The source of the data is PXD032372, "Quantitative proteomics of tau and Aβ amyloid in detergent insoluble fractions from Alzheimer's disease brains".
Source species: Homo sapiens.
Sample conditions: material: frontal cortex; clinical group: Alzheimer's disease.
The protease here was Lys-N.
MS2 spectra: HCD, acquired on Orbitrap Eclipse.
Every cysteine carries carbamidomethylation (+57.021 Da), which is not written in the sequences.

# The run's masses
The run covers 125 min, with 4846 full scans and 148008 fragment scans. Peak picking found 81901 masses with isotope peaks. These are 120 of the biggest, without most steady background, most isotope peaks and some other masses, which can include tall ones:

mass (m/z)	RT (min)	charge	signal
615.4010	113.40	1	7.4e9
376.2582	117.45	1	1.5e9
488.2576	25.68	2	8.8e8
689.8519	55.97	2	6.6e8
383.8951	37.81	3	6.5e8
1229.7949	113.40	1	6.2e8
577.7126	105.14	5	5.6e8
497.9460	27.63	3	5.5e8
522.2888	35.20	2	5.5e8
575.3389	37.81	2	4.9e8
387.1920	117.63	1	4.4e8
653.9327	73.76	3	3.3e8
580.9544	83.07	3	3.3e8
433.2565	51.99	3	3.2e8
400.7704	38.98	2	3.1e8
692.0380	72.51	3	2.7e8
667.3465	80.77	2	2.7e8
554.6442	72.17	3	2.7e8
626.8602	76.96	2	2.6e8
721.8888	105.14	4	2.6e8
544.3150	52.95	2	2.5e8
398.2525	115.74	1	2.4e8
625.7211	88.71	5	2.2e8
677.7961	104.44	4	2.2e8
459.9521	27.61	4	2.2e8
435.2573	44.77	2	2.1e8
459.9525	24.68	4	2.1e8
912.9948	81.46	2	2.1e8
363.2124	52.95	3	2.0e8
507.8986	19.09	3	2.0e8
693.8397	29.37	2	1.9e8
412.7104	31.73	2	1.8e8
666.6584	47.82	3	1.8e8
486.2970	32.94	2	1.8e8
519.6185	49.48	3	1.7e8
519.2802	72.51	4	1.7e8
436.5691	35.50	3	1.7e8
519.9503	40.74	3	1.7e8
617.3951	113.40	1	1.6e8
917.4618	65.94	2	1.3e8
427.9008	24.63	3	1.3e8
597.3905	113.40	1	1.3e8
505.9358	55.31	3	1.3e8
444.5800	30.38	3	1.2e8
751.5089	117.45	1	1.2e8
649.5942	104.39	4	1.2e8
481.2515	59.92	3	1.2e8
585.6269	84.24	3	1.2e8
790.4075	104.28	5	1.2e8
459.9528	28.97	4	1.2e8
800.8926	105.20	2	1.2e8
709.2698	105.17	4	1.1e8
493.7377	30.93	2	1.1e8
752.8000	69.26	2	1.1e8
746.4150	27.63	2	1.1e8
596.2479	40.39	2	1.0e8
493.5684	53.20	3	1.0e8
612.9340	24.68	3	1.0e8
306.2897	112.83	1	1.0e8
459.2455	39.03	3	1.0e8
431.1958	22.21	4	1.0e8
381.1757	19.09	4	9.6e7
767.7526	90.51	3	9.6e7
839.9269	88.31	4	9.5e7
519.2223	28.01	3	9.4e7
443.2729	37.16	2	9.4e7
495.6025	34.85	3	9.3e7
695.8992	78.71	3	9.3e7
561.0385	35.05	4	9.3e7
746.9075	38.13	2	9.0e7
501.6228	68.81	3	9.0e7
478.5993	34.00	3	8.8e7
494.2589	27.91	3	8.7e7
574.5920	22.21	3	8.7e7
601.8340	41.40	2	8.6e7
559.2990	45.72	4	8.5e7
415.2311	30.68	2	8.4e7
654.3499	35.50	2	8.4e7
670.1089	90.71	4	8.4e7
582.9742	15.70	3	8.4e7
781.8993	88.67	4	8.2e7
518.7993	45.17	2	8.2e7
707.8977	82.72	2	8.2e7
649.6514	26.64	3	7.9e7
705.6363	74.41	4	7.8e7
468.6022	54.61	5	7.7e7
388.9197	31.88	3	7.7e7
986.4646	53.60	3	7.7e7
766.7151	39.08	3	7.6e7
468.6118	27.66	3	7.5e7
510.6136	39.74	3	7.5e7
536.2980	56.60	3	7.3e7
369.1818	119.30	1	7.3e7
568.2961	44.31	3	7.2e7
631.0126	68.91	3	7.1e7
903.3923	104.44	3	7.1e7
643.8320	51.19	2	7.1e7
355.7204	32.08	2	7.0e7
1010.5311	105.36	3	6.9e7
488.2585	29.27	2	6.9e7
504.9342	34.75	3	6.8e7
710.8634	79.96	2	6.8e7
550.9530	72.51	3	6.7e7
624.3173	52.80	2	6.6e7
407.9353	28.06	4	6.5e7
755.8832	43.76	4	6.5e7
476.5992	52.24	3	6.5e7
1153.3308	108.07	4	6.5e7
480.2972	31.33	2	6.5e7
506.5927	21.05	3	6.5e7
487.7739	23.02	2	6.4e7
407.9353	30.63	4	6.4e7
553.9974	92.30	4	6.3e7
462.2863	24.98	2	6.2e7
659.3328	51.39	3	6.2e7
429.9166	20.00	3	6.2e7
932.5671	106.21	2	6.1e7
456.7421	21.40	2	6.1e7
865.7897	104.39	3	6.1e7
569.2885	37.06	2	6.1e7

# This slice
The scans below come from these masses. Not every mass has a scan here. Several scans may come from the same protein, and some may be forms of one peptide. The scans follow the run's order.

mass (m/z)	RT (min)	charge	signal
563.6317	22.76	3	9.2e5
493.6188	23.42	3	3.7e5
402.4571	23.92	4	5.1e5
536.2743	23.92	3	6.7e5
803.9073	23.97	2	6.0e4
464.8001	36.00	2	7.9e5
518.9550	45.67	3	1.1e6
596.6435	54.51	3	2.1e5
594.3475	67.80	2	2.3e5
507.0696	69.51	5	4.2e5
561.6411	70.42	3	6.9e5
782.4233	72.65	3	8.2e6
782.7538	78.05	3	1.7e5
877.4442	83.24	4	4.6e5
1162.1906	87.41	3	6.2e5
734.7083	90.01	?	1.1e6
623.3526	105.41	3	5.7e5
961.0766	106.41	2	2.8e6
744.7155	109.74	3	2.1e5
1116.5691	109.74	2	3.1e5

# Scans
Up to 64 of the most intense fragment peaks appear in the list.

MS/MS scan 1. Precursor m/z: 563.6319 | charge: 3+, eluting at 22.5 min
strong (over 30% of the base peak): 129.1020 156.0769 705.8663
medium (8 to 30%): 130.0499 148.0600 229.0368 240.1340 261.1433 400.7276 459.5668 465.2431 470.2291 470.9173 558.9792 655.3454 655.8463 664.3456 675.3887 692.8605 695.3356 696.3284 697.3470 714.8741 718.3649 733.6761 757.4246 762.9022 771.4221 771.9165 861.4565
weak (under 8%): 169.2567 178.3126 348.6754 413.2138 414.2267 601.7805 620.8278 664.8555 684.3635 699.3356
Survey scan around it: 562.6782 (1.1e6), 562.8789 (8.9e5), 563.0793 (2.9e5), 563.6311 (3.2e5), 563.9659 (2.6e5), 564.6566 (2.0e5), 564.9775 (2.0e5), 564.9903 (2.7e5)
Interpretation: KEKEEAIQRQSTLE - 90%
From: Formin-like protein 2 (FMNL2, Q96PY5)
Matched peaks: 130.0499 [y(1)-H2O] | 148.0600 [y(1)] | 240.1340 [b(2)-H2O] | 261.1433 [y(2)] | 620.8278 [b(10)++] | 655.3454 [b(11)-H2O++] | 655.8463 [b(11)-NH3++] | 664.3456 [b(11)++] | 697.3470 [b(6)-H2O] | 705.8663 [b(12)-H2O++] | 714.8741 [b(12)++] | 762.9022 [b(13)-NH3++] | 771.4221 [b(13)++] | 861.4565 [y(7)]

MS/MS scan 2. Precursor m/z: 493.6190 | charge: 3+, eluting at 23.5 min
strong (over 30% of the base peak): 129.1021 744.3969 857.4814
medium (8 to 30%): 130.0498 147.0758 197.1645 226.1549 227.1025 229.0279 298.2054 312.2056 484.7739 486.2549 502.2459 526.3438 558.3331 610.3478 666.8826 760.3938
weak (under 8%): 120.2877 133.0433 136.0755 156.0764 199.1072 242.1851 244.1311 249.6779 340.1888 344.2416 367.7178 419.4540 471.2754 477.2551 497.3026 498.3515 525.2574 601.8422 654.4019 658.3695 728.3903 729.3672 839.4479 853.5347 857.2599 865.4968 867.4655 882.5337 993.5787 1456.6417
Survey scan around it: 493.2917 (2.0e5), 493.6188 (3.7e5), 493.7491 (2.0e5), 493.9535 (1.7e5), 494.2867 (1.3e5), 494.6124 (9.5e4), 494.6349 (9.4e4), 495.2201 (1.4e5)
Interpretation: KRGLAPQNKPELQ - 99%
From: Protein FAM107B (FAM107B, Q9H098)
Matched peaks: 130.0498 [y(1)-NH3] | 147.0758 [y(1)] | 312.2056 [b(6)++] | 367.7178 [b(7)-NH3++] | 477.2551 [y(8)++] | 486.2549 [y(4)] | 497.3026 [b(9)++] | 498.3515 [a(5)] | 526.3438 [b(5)] | 601.8422 [b(11)-NH3++] | 610.3478 [b(11)++] | 658.3695 [b(12)-NH3++] | 666.8826 [b(12)++] | 728.3903 [y(6)] | 865.4968 [b(8)] | 993.5787 [b(9)]

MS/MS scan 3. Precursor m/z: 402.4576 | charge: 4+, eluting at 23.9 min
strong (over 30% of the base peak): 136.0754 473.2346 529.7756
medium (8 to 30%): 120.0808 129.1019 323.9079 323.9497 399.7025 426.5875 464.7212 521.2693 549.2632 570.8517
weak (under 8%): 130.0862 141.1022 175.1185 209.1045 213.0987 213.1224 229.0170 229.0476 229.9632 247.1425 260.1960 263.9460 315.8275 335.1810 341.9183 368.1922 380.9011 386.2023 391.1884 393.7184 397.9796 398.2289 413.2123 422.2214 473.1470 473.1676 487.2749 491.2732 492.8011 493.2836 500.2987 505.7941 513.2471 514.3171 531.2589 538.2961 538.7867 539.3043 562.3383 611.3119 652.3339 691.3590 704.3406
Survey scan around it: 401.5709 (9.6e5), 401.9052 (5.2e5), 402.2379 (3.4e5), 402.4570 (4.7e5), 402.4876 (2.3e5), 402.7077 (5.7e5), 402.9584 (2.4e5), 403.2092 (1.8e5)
Interpretation: KAGEYIFERGSRHG - 99%
From: Methylmalonate-semialdehyde/malonate-semialdehyde dehydrogenase [acylating], mitochondrial (ALDH6A1, Q02252)
Matched peaks: 120.0808 [b(3)-H2O++] | 136.0754 [imm. Y] | 213.0987 [y(2)] | 315.8275 [y(8)+++] | 335.1810 [y(6)++] | 368.1922 [b(4)-H2O] | 386.2023 [b(4)] | 391.1884 [y(7)-NH3++] | 399.7025 [y(7)++] | 464.7212 [y(8)-NH3++] | 473.2346 [y(8)++] | 513.2471 [y(5)] | 521.2693 [y(9)-NH3++] | 529.7756 [y(9)++] | 531.2589 [b(5)-H2O] | 538.7867 [b(9)-H2O++] | 549.2632 [b(5)] | 611.3119 [y(10)++] | 652.3339 [y(6)-NH3] | 704.3406 [y(12)++]

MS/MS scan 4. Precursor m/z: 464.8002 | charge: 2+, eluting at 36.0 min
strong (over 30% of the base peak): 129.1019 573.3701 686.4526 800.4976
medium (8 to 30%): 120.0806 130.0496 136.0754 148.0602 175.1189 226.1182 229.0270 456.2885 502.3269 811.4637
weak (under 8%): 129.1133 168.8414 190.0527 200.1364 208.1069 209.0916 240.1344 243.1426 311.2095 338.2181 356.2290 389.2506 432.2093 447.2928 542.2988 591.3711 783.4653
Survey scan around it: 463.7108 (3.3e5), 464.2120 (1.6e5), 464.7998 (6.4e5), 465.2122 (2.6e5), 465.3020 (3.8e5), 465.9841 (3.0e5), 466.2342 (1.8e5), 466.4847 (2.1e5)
Interpretation: KNLAITLR - 99%
From: Formin-like protein 2 (FMNL2, Q96PY5) (or a close relative)
Matched peaks: 129.1133 [imm. R] | 175.1189 [y(1)] | 226.1182 [b(2)-NH3] | 243.1426 [b(2)] | 338.2181 [b(3)-H2O] | 356.2290 [b(3)] | 389.2506 [y(3)] | 456.2885 [precursor-NH3++] | 502.3269 [y(4)] | 573.3701 [y(5)] | 686.4526 [y(6)] | 783.4653 [y(7)-NH3] | 800.4976 [y(7)]

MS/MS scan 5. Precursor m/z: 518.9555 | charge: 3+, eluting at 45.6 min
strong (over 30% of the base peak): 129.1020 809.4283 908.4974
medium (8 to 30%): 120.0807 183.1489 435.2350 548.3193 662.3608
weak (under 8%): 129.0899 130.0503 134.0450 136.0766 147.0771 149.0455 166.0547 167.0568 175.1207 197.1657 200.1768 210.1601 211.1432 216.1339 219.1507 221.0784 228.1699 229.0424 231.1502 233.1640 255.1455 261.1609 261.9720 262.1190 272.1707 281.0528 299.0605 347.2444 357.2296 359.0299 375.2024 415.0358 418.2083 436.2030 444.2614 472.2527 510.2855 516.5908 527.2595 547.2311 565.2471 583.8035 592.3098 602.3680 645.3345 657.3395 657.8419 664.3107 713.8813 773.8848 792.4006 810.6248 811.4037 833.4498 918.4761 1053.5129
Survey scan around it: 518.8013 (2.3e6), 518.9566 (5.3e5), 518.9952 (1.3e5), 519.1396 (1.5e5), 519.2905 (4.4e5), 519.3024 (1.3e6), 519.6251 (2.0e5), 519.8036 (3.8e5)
Interpretation: KLFIGGKFVESKSD - 90%
From: Methylmalonate-semialdehyde/malonate-semialdehyde dehydrogenase [acylating], mitochondrial (ALDH6A1, Q02252)
Matched peaks: 120.0807 [imm. F] | 134.0450 [y(1)] | 221.0784 [y(2)] | 436.2030 [y(4)] | 527.2595 [y(10)++] | 547.2311 [y(5)-H2O] | 565.2471 [y(5)] | 583.8035 [y(11)++] | 657.3395 [y(12)++] | 657.8419 [y(12)++ M+1] | 664.3107 [y(6)] | 713.8813 [y(13)++] | 1053.5129 [y(10)]
Probably co-isolated: KVFNLYPR, 2+, precursor 518.80. Ions: 175.1207 [y(1)] | 228.1699 [b(2)] | 272.1707 [y(2)] | 435.2350 [y(3)] | 548.3193 [y(4)] | 602.3680 [b(5)] | 662.3608 [y(5)] | 809.4283 [y(6)] | 908.4974 [y(7)]

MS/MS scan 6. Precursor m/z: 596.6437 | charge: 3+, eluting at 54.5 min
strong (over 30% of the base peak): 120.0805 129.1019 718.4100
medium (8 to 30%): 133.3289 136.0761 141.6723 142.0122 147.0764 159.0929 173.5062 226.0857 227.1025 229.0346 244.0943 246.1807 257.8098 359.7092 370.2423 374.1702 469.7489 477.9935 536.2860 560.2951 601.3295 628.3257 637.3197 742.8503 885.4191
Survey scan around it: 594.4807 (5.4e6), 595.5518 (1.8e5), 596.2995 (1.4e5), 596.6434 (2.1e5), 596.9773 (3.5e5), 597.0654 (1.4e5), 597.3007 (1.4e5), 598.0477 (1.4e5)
Interpretation: KLQEEQENAPEFVKV - 90%
From: Protein FAM107B (FAM107B, Q9H098)
Matched peaks: 120.0805 [imm. F] | 246.1807 [y(2)] | 359.7092 [y(6)++] | 370.2423 [b(3)] | 374.1702 [PEF internal] | 601.3295 [PEFVK internal] | 628.3257 [b(5)] | 718.4100 [y(6)] | 885.4191 [b(7)]

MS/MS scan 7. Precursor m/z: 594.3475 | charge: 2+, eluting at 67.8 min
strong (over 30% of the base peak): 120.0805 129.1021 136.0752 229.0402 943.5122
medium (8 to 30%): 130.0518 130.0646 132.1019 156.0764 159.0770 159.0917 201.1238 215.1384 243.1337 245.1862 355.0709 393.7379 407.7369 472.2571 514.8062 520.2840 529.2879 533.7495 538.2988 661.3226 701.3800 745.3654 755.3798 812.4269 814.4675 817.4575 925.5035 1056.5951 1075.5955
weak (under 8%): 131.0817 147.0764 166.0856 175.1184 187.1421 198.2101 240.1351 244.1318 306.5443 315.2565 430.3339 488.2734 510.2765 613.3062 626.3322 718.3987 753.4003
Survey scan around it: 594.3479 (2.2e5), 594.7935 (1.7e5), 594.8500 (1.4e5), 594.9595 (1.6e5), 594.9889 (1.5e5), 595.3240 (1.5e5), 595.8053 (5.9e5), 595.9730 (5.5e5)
Interpretation: KKSDLEIELL - 90%
From: Protein FAM107B (FAM107B, Q9H098)
Matched peaks: 132.1019 [y(1)] | 245.1862 [y(2)] | 407.7369 [b(7)++] | 472.2571 [b(8)++] | 520.2840 [b(9)-NH3++] | 701.3800 [b(6)] | 814.4675 [b(7)] | 925.5035 [b(8)-H2O] | 943.5122 [b(8)] | 1056.5951 [b(9)]

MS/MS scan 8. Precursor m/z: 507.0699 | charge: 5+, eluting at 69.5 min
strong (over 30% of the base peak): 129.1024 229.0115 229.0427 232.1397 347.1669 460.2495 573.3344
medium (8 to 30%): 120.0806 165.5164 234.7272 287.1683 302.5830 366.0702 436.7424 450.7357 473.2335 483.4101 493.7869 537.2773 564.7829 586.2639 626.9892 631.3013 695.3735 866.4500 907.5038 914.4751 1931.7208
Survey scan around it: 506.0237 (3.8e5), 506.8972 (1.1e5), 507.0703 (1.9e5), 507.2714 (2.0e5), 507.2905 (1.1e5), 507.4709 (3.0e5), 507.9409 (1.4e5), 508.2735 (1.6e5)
Interpretation: KERVCNLIDSGTKEGASILLDGR - 60%
From: Methylmalonate-semialdehyde/malonate-semialdehyde dehydrogenase [acylating], mitochondrial (ALDH6A1, Q02252), if the peptide is right
Matched peaks: 232.1397 [y(2)] | 287.1683 [y(5)++] | 347.1669 [y(3)] | 450.7357 [b(7)++] | 460.2495 [y(4)] | 573.3344 [y(5)]

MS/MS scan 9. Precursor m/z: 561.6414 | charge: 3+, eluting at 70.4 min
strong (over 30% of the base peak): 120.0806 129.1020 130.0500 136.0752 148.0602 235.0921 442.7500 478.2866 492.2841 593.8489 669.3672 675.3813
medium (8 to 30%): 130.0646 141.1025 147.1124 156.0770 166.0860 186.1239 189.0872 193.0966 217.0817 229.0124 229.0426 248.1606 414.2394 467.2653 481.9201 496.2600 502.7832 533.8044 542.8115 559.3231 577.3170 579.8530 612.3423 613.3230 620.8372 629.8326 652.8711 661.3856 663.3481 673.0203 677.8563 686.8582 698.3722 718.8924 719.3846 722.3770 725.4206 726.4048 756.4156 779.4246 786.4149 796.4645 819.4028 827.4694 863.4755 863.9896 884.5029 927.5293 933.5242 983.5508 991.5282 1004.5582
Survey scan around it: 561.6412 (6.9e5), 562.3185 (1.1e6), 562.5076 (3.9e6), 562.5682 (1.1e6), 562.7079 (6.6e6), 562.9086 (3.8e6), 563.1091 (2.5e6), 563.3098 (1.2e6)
Interpretation: KDIRKFLDGIYVSE - 90%
From: Large ribosomal subunit protein uL6 (RPL9, P32969)
Matched peaks: 120.0806 [imm. F] | 130.0500 [y(1)-H2O] | 136.0752 [imm. Y] | 148.0602 [y(1)] | 217.0817 [y(2)-H2O] | 235.0921 [y(2)] | 593.8489 [b(10)++] | 675.3813 [b(11)++]
Probably co-isolated: KDGRISVAGVTSSNVGYLAHAIHQVTK, 5+, precursor 562.51. Ions: 147.1124 [y(1)] | 248.1606 [y(2)] | 612.3423 [y(5)] | 796.4645 [y(7)] | 827.4694 [b(8)] | 933.5242 [y(8)] | 1004.5582 [y(9)]

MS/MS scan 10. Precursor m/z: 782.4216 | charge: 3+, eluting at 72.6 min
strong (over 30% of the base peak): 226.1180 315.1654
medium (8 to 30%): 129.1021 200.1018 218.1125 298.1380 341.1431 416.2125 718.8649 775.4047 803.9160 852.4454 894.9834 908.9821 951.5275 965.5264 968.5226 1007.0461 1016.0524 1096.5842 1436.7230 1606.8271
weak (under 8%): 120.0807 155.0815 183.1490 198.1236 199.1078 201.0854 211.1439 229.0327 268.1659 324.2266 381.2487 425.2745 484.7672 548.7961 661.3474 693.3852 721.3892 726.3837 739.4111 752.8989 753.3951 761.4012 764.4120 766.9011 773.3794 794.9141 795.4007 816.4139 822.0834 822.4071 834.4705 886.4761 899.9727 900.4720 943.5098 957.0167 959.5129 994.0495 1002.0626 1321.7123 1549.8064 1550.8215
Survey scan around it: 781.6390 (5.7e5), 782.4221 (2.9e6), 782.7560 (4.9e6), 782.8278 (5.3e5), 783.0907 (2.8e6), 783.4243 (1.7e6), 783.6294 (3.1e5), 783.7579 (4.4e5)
Interpretation: KNLRVNAGDQPGADLGPLITPQA - 95%
From: Methylmalonate-semialdehyde/malonate-semialdehyde dehydrogenase [acylating], mitochondrial (ALDH6A1, Q02252)
Matched peaks: 155.0815 [PG internal] | 183.1490 [PL-CO internal] | 199.1078 [TP internal] | 200.1018 [y(2)-H2O] | 201.0854 [y(2)-NH3] | 211.1439 [PL internal] | 218.1125 [y(2)] | 226.1180 [b(2)-NH3] | 268.1659 [LGP internal] | 298.1380 [y(3)-NH3] | 315.1654 [y(3)] | 324.2266 [PLI internal] | 341.1431 [DQP internal] | 381.2487 [LGPL internal] | 416.2125 [y(4)] | 425.2745 [PLIT internal] | 484.7672 [b(9)++] | 548.7961 [b(10)++] | 661.3474 [b(13)++] | 718.8649 [b(14)++] | 766.9011 [b(15)-NH3++] | 775.4047 [b(15)++] | 794.9141 [b(16)-H2O++] | 795.4007 [b(16)-NH3++] | 803.9160 [b(16)++] | 852.4454 [b(17)++] | 899.9727 [b(18)-H2O++] | 900.4720 [b(18)-NH3++] | 908.9821 [b(18)++] | 957.0167 [b(19)-NH3++] | 965.5264 [b(19)++] | 968.5226 [b(9)] | 1007.0461 [b(20)-H2O++] | 1016.0524 [b(20)++] | 1096.5842 [b(10)] | 1436.7230 [b(14)] | 1549.8064 [b(15)] | 1550.8215 [b(15) M+1] | 1606.8271 [b(16)]

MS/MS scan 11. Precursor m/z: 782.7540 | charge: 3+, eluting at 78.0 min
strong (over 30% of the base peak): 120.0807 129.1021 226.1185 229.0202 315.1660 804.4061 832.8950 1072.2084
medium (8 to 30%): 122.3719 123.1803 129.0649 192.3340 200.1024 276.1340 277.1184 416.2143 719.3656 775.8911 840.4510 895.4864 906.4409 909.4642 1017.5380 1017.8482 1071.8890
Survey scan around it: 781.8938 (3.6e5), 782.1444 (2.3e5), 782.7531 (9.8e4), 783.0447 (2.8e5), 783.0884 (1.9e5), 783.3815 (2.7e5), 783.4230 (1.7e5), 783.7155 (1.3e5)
Compared with scan 10, the neutral mass is about 1.00 Da heavier. Shared peaks include scan 10's y(3) and y(4). Moved by the same mass, divided by the ion's charge: scan 10's b(14)++ to 719.3656, b(15)++ to 775.8911, b(16)++ to 804.4061, b(18)++ to 909.4642.
Interpretation: KNLRVN[Deamidated]AGDQPGADLGPLITPQA - 55%; alternatively KN[Deamidated]LRVNAGDQPGADLGPLITPQA - 30%
The fragments leave the site open.
From: Methylmalonate-semialdehyde/malonate-semialdehyde dehydrogenase [acylating], mitochondrial (ALDH6A1, Q02252)
Matched peaks under the best match: 200.1024 [y(2)-H2O] | 226.1185 [b(2)-NH3] | 315.1660 [y(3)] | 416.2143 [y(4)] | 719.3656 [b(14)++] | 775.8911 [b(15)++] | 804.4061 [b(16)++] | 909.4642 [b(18)++]

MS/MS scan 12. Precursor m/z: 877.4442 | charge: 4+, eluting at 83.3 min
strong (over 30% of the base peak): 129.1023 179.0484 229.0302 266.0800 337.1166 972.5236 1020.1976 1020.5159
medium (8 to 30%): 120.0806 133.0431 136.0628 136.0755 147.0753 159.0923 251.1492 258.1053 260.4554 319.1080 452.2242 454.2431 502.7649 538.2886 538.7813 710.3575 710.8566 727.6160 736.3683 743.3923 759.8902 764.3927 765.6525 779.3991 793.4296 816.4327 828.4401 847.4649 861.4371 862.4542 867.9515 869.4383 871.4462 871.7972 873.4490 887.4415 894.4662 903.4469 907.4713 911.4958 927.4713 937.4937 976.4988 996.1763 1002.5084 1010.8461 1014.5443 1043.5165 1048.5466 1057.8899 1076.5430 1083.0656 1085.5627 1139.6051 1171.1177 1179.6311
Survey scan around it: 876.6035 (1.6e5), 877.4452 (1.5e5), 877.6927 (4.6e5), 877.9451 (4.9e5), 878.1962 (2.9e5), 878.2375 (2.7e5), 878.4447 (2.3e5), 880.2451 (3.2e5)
Interpretation: KWIDIHNPATNEVIGRVPQATKAEMDAAIASC - 90%
From: Methylmalonate-semialdehyde/malonate-semialdehyde dehydrogenase [acylating], mitochondrial (ALDH6A1, Q02252)
Matched peaks: 133.0431 [imm. C(cam)] | 159.0923 [imm. W] | 179.0484 [y(1)] | 266.0800 [y(2)] | 319.1080 [y(3)-H2O] | 337.1166 [y(3)] | 454.2431 [b(7)++] | 502.7649 [b(8)++] | 538.2886 [b(9)++] | 710.3575 [b(12)++] | 710.8566 [b(12)++ M+1] | 759.8902 [b(13)++] | 793.4296 [b(6)] | 816.4327 [b(14)++] | 847.4649 [b(23)+++] | 907.4713 [b(7)] | 972.5236 [b(17)++] | 996.1763 [b(27)+++] | 1171.1177 [b(21)++]

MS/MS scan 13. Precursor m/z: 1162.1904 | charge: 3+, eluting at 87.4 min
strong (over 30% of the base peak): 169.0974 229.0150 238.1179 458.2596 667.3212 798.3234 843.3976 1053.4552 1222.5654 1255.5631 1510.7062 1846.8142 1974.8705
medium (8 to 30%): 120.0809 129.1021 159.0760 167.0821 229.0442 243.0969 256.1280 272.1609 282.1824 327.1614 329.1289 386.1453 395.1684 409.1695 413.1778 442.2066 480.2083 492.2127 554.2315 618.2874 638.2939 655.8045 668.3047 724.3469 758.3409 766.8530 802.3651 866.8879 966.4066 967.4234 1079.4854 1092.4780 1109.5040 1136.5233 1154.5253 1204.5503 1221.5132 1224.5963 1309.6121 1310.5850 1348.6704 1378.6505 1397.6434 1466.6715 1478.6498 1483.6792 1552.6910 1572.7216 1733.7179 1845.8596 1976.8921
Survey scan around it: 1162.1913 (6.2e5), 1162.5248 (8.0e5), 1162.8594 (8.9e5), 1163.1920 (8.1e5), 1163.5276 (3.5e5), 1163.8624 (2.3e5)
Interpretation: [Acetyl]-AEPSAATQSHSISSSSFGAEPSAPGGGGSPGACPALGT - 90%
From: Reticulon-3 (RTN3, O95197)
Matched peaks: 120.0809 [imm. F] | 159.0760 [y(2)-H2O] | 169.0974 [AP internal] | 238.1179 [PSA-H2O internal] | 243.0969 [b(2)] | 256.1280 [PSA internal] | 272.1609 [y(3)-H2O] | 282.1824 [PAL internal] | 329.1289 [ACP internal] | 409.1695 [b(4)-H2O] | 413.1778 [PGGGGS internal] | 458.2596 [y(5)] | 480.2083 [b(5)-H2O] | 618.2874 [y(6)] | 843.3976 [y(9)] | 1092.4780 [b(11)-NH3] | 1109.5040 [b(11)] | 1204.5503 [b(12)-H2O] | 1222.5654 [b(12)] | 1255.5631 [y(15)] | 1309.6121 [b(13)] | 1378.6505 [b(14)-H2O] | 1483.6792 [b(15)] | 1510.7062 [y(18)] | 1552.6910 [b(16)-H2O] | 1845.8596 [b(19)] | 1974.8705 [b(20)]

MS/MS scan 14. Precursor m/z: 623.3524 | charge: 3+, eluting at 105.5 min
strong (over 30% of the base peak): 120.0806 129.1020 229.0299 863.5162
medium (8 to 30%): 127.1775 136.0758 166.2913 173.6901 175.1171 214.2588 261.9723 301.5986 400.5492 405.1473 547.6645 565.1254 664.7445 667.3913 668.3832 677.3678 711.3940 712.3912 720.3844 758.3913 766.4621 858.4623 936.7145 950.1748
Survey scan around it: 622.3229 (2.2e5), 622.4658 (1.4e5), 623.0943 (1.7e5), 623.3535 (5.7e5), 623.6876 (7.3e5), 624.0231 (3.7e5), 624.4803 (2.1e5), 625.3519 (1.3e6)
Interpretation: KTTPPSVFFPVFVRFV - 90%
From: Formin-like protein 2 (FMNL2, Q96PY5)
Matched peaks: 120.0806 [imm. F] | 667.3913 [y(5)] | 711.3940 [b(7)] | 712.3912 [y(12)-NH3++] | 766.4621 [y(6)] | 858.4623 [b(8)] | 863.5162 [y(7)]

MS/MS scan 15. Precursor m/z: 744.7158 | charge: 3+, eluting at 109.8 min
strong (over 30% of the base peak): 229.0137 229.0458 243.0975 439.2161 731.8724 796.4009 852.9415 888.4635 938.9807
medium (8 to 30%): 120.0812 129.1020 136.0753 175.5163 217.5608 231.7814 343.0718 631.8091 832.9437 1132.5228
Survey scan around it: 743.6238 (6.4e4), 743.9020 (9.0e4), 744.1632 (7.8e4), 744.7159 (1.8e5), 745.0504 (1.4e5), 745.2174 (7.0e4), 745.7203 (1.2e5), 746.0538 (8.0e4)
Interpretation: [Acetyl]-AELTALESLIEMGFPRGRAE - 90%
From: UBX domain-containing protein 1 (UBXN1, Q04323)
Matched peaks: 120.0812 [imm. F] | 243.0975 [b(2)] | 439.2161 [b(4)-H2O] | 631.8091 [y(11)++] | 731.8724 [y(13)++] | 796.4009 [y(14)++] | 852.9415 [y(15)++] | 888.4635 [y(16)++] | 938.9807 [y(17)++] | 1132.5228 [y(10)-NH3]

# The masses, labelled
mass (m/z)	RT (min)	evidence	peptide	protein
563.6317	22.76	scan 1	KEKEEAIQRQSTLE	FMNL2
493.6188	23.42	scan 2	KRGLAPQNKPELQ	FAM107B
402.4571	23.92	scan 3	KAGEYIFERGSRHG	ALDH6A1
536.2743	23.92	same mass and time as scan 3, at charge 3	KAGEYIFERGSRHG	ALDH6A1
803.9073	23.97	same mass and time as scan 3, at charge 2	KAGEYIFERGSRHG	ALDH6A1
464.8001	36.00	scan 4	KNLAITLR	FMNL2 (or a close relative)
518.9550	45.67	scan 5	KLFIGGKFVESKSD	ALDH6A1
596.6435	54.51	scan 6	KLQEEQENAPEFVKV	FAM107B
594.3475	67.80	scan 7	KKSDLEIELL	FAM107B
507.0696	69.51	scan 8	KERVCNLIDSGTKEGASILLDGR (uncertain)	ALDH6A1, if the peptide is right
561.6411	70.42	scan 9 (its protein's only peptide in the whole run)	KDIRKFLDGIYVSE	RPL9 (rests on one peptide)
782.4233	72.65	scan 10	KNLRVNAGDQPGADLGPLITPQA	ALDH6A1
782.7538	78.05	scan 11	KNLRVN[Deamidated]AGDQPGADLGPLITPQA (site uncertain)	ALDH6A1
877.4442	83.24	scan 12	KWIDIHNPATNEVIGRVPQATKAEMDAAIASC	ALDH6A1
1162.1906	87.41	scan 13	[Acetyl]-AEPSAATQSHSISSSSFGAEPSAPGGGGSPGACPALGT	RTN3
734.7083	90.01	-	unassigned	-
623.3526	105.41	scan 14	KTTPPSVFFPVFVRFV	FMNL2
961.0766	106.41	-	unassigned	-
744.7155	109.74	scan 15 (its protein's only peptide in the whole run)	[Acetyl]-AELTALESLIEMGFPRGRAE	UBXN1 (rests on one peptide)
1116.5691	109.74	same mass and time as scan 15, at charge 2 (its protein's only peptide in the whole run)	[Acetyl]-AELTALESLIEMGFPRGRAE	UBXN1 (rests on one peptide)

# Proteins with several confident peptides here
- Scans 1, 4 and 14: 3 peptides of Formin-like protein 2 (FMNL2, Q96PY5). These scans cover residues 456-469, 700-707 and 963-978 of its 1086 residues. 1 of the peptides could also come from a close relative.
- Scans 2, 6 and 7: 3 peptides of Protein FAM107B (FAM107B, Q9H098). These scans cover residues 42-54, 76-85 and 100-114 of its 131 residues.
- Scans 3, 5, 10, 11 and 12: 4 peptides of Methylmalonate-semialdehyde/malonate-semialdehyde dehydrogenase [acylating], mitochondrial (ALDH6A1, Q02252). These scans cover residues 41-86, 264-277 and 341-363 of its 535 residues. Scan 8 may belong here too.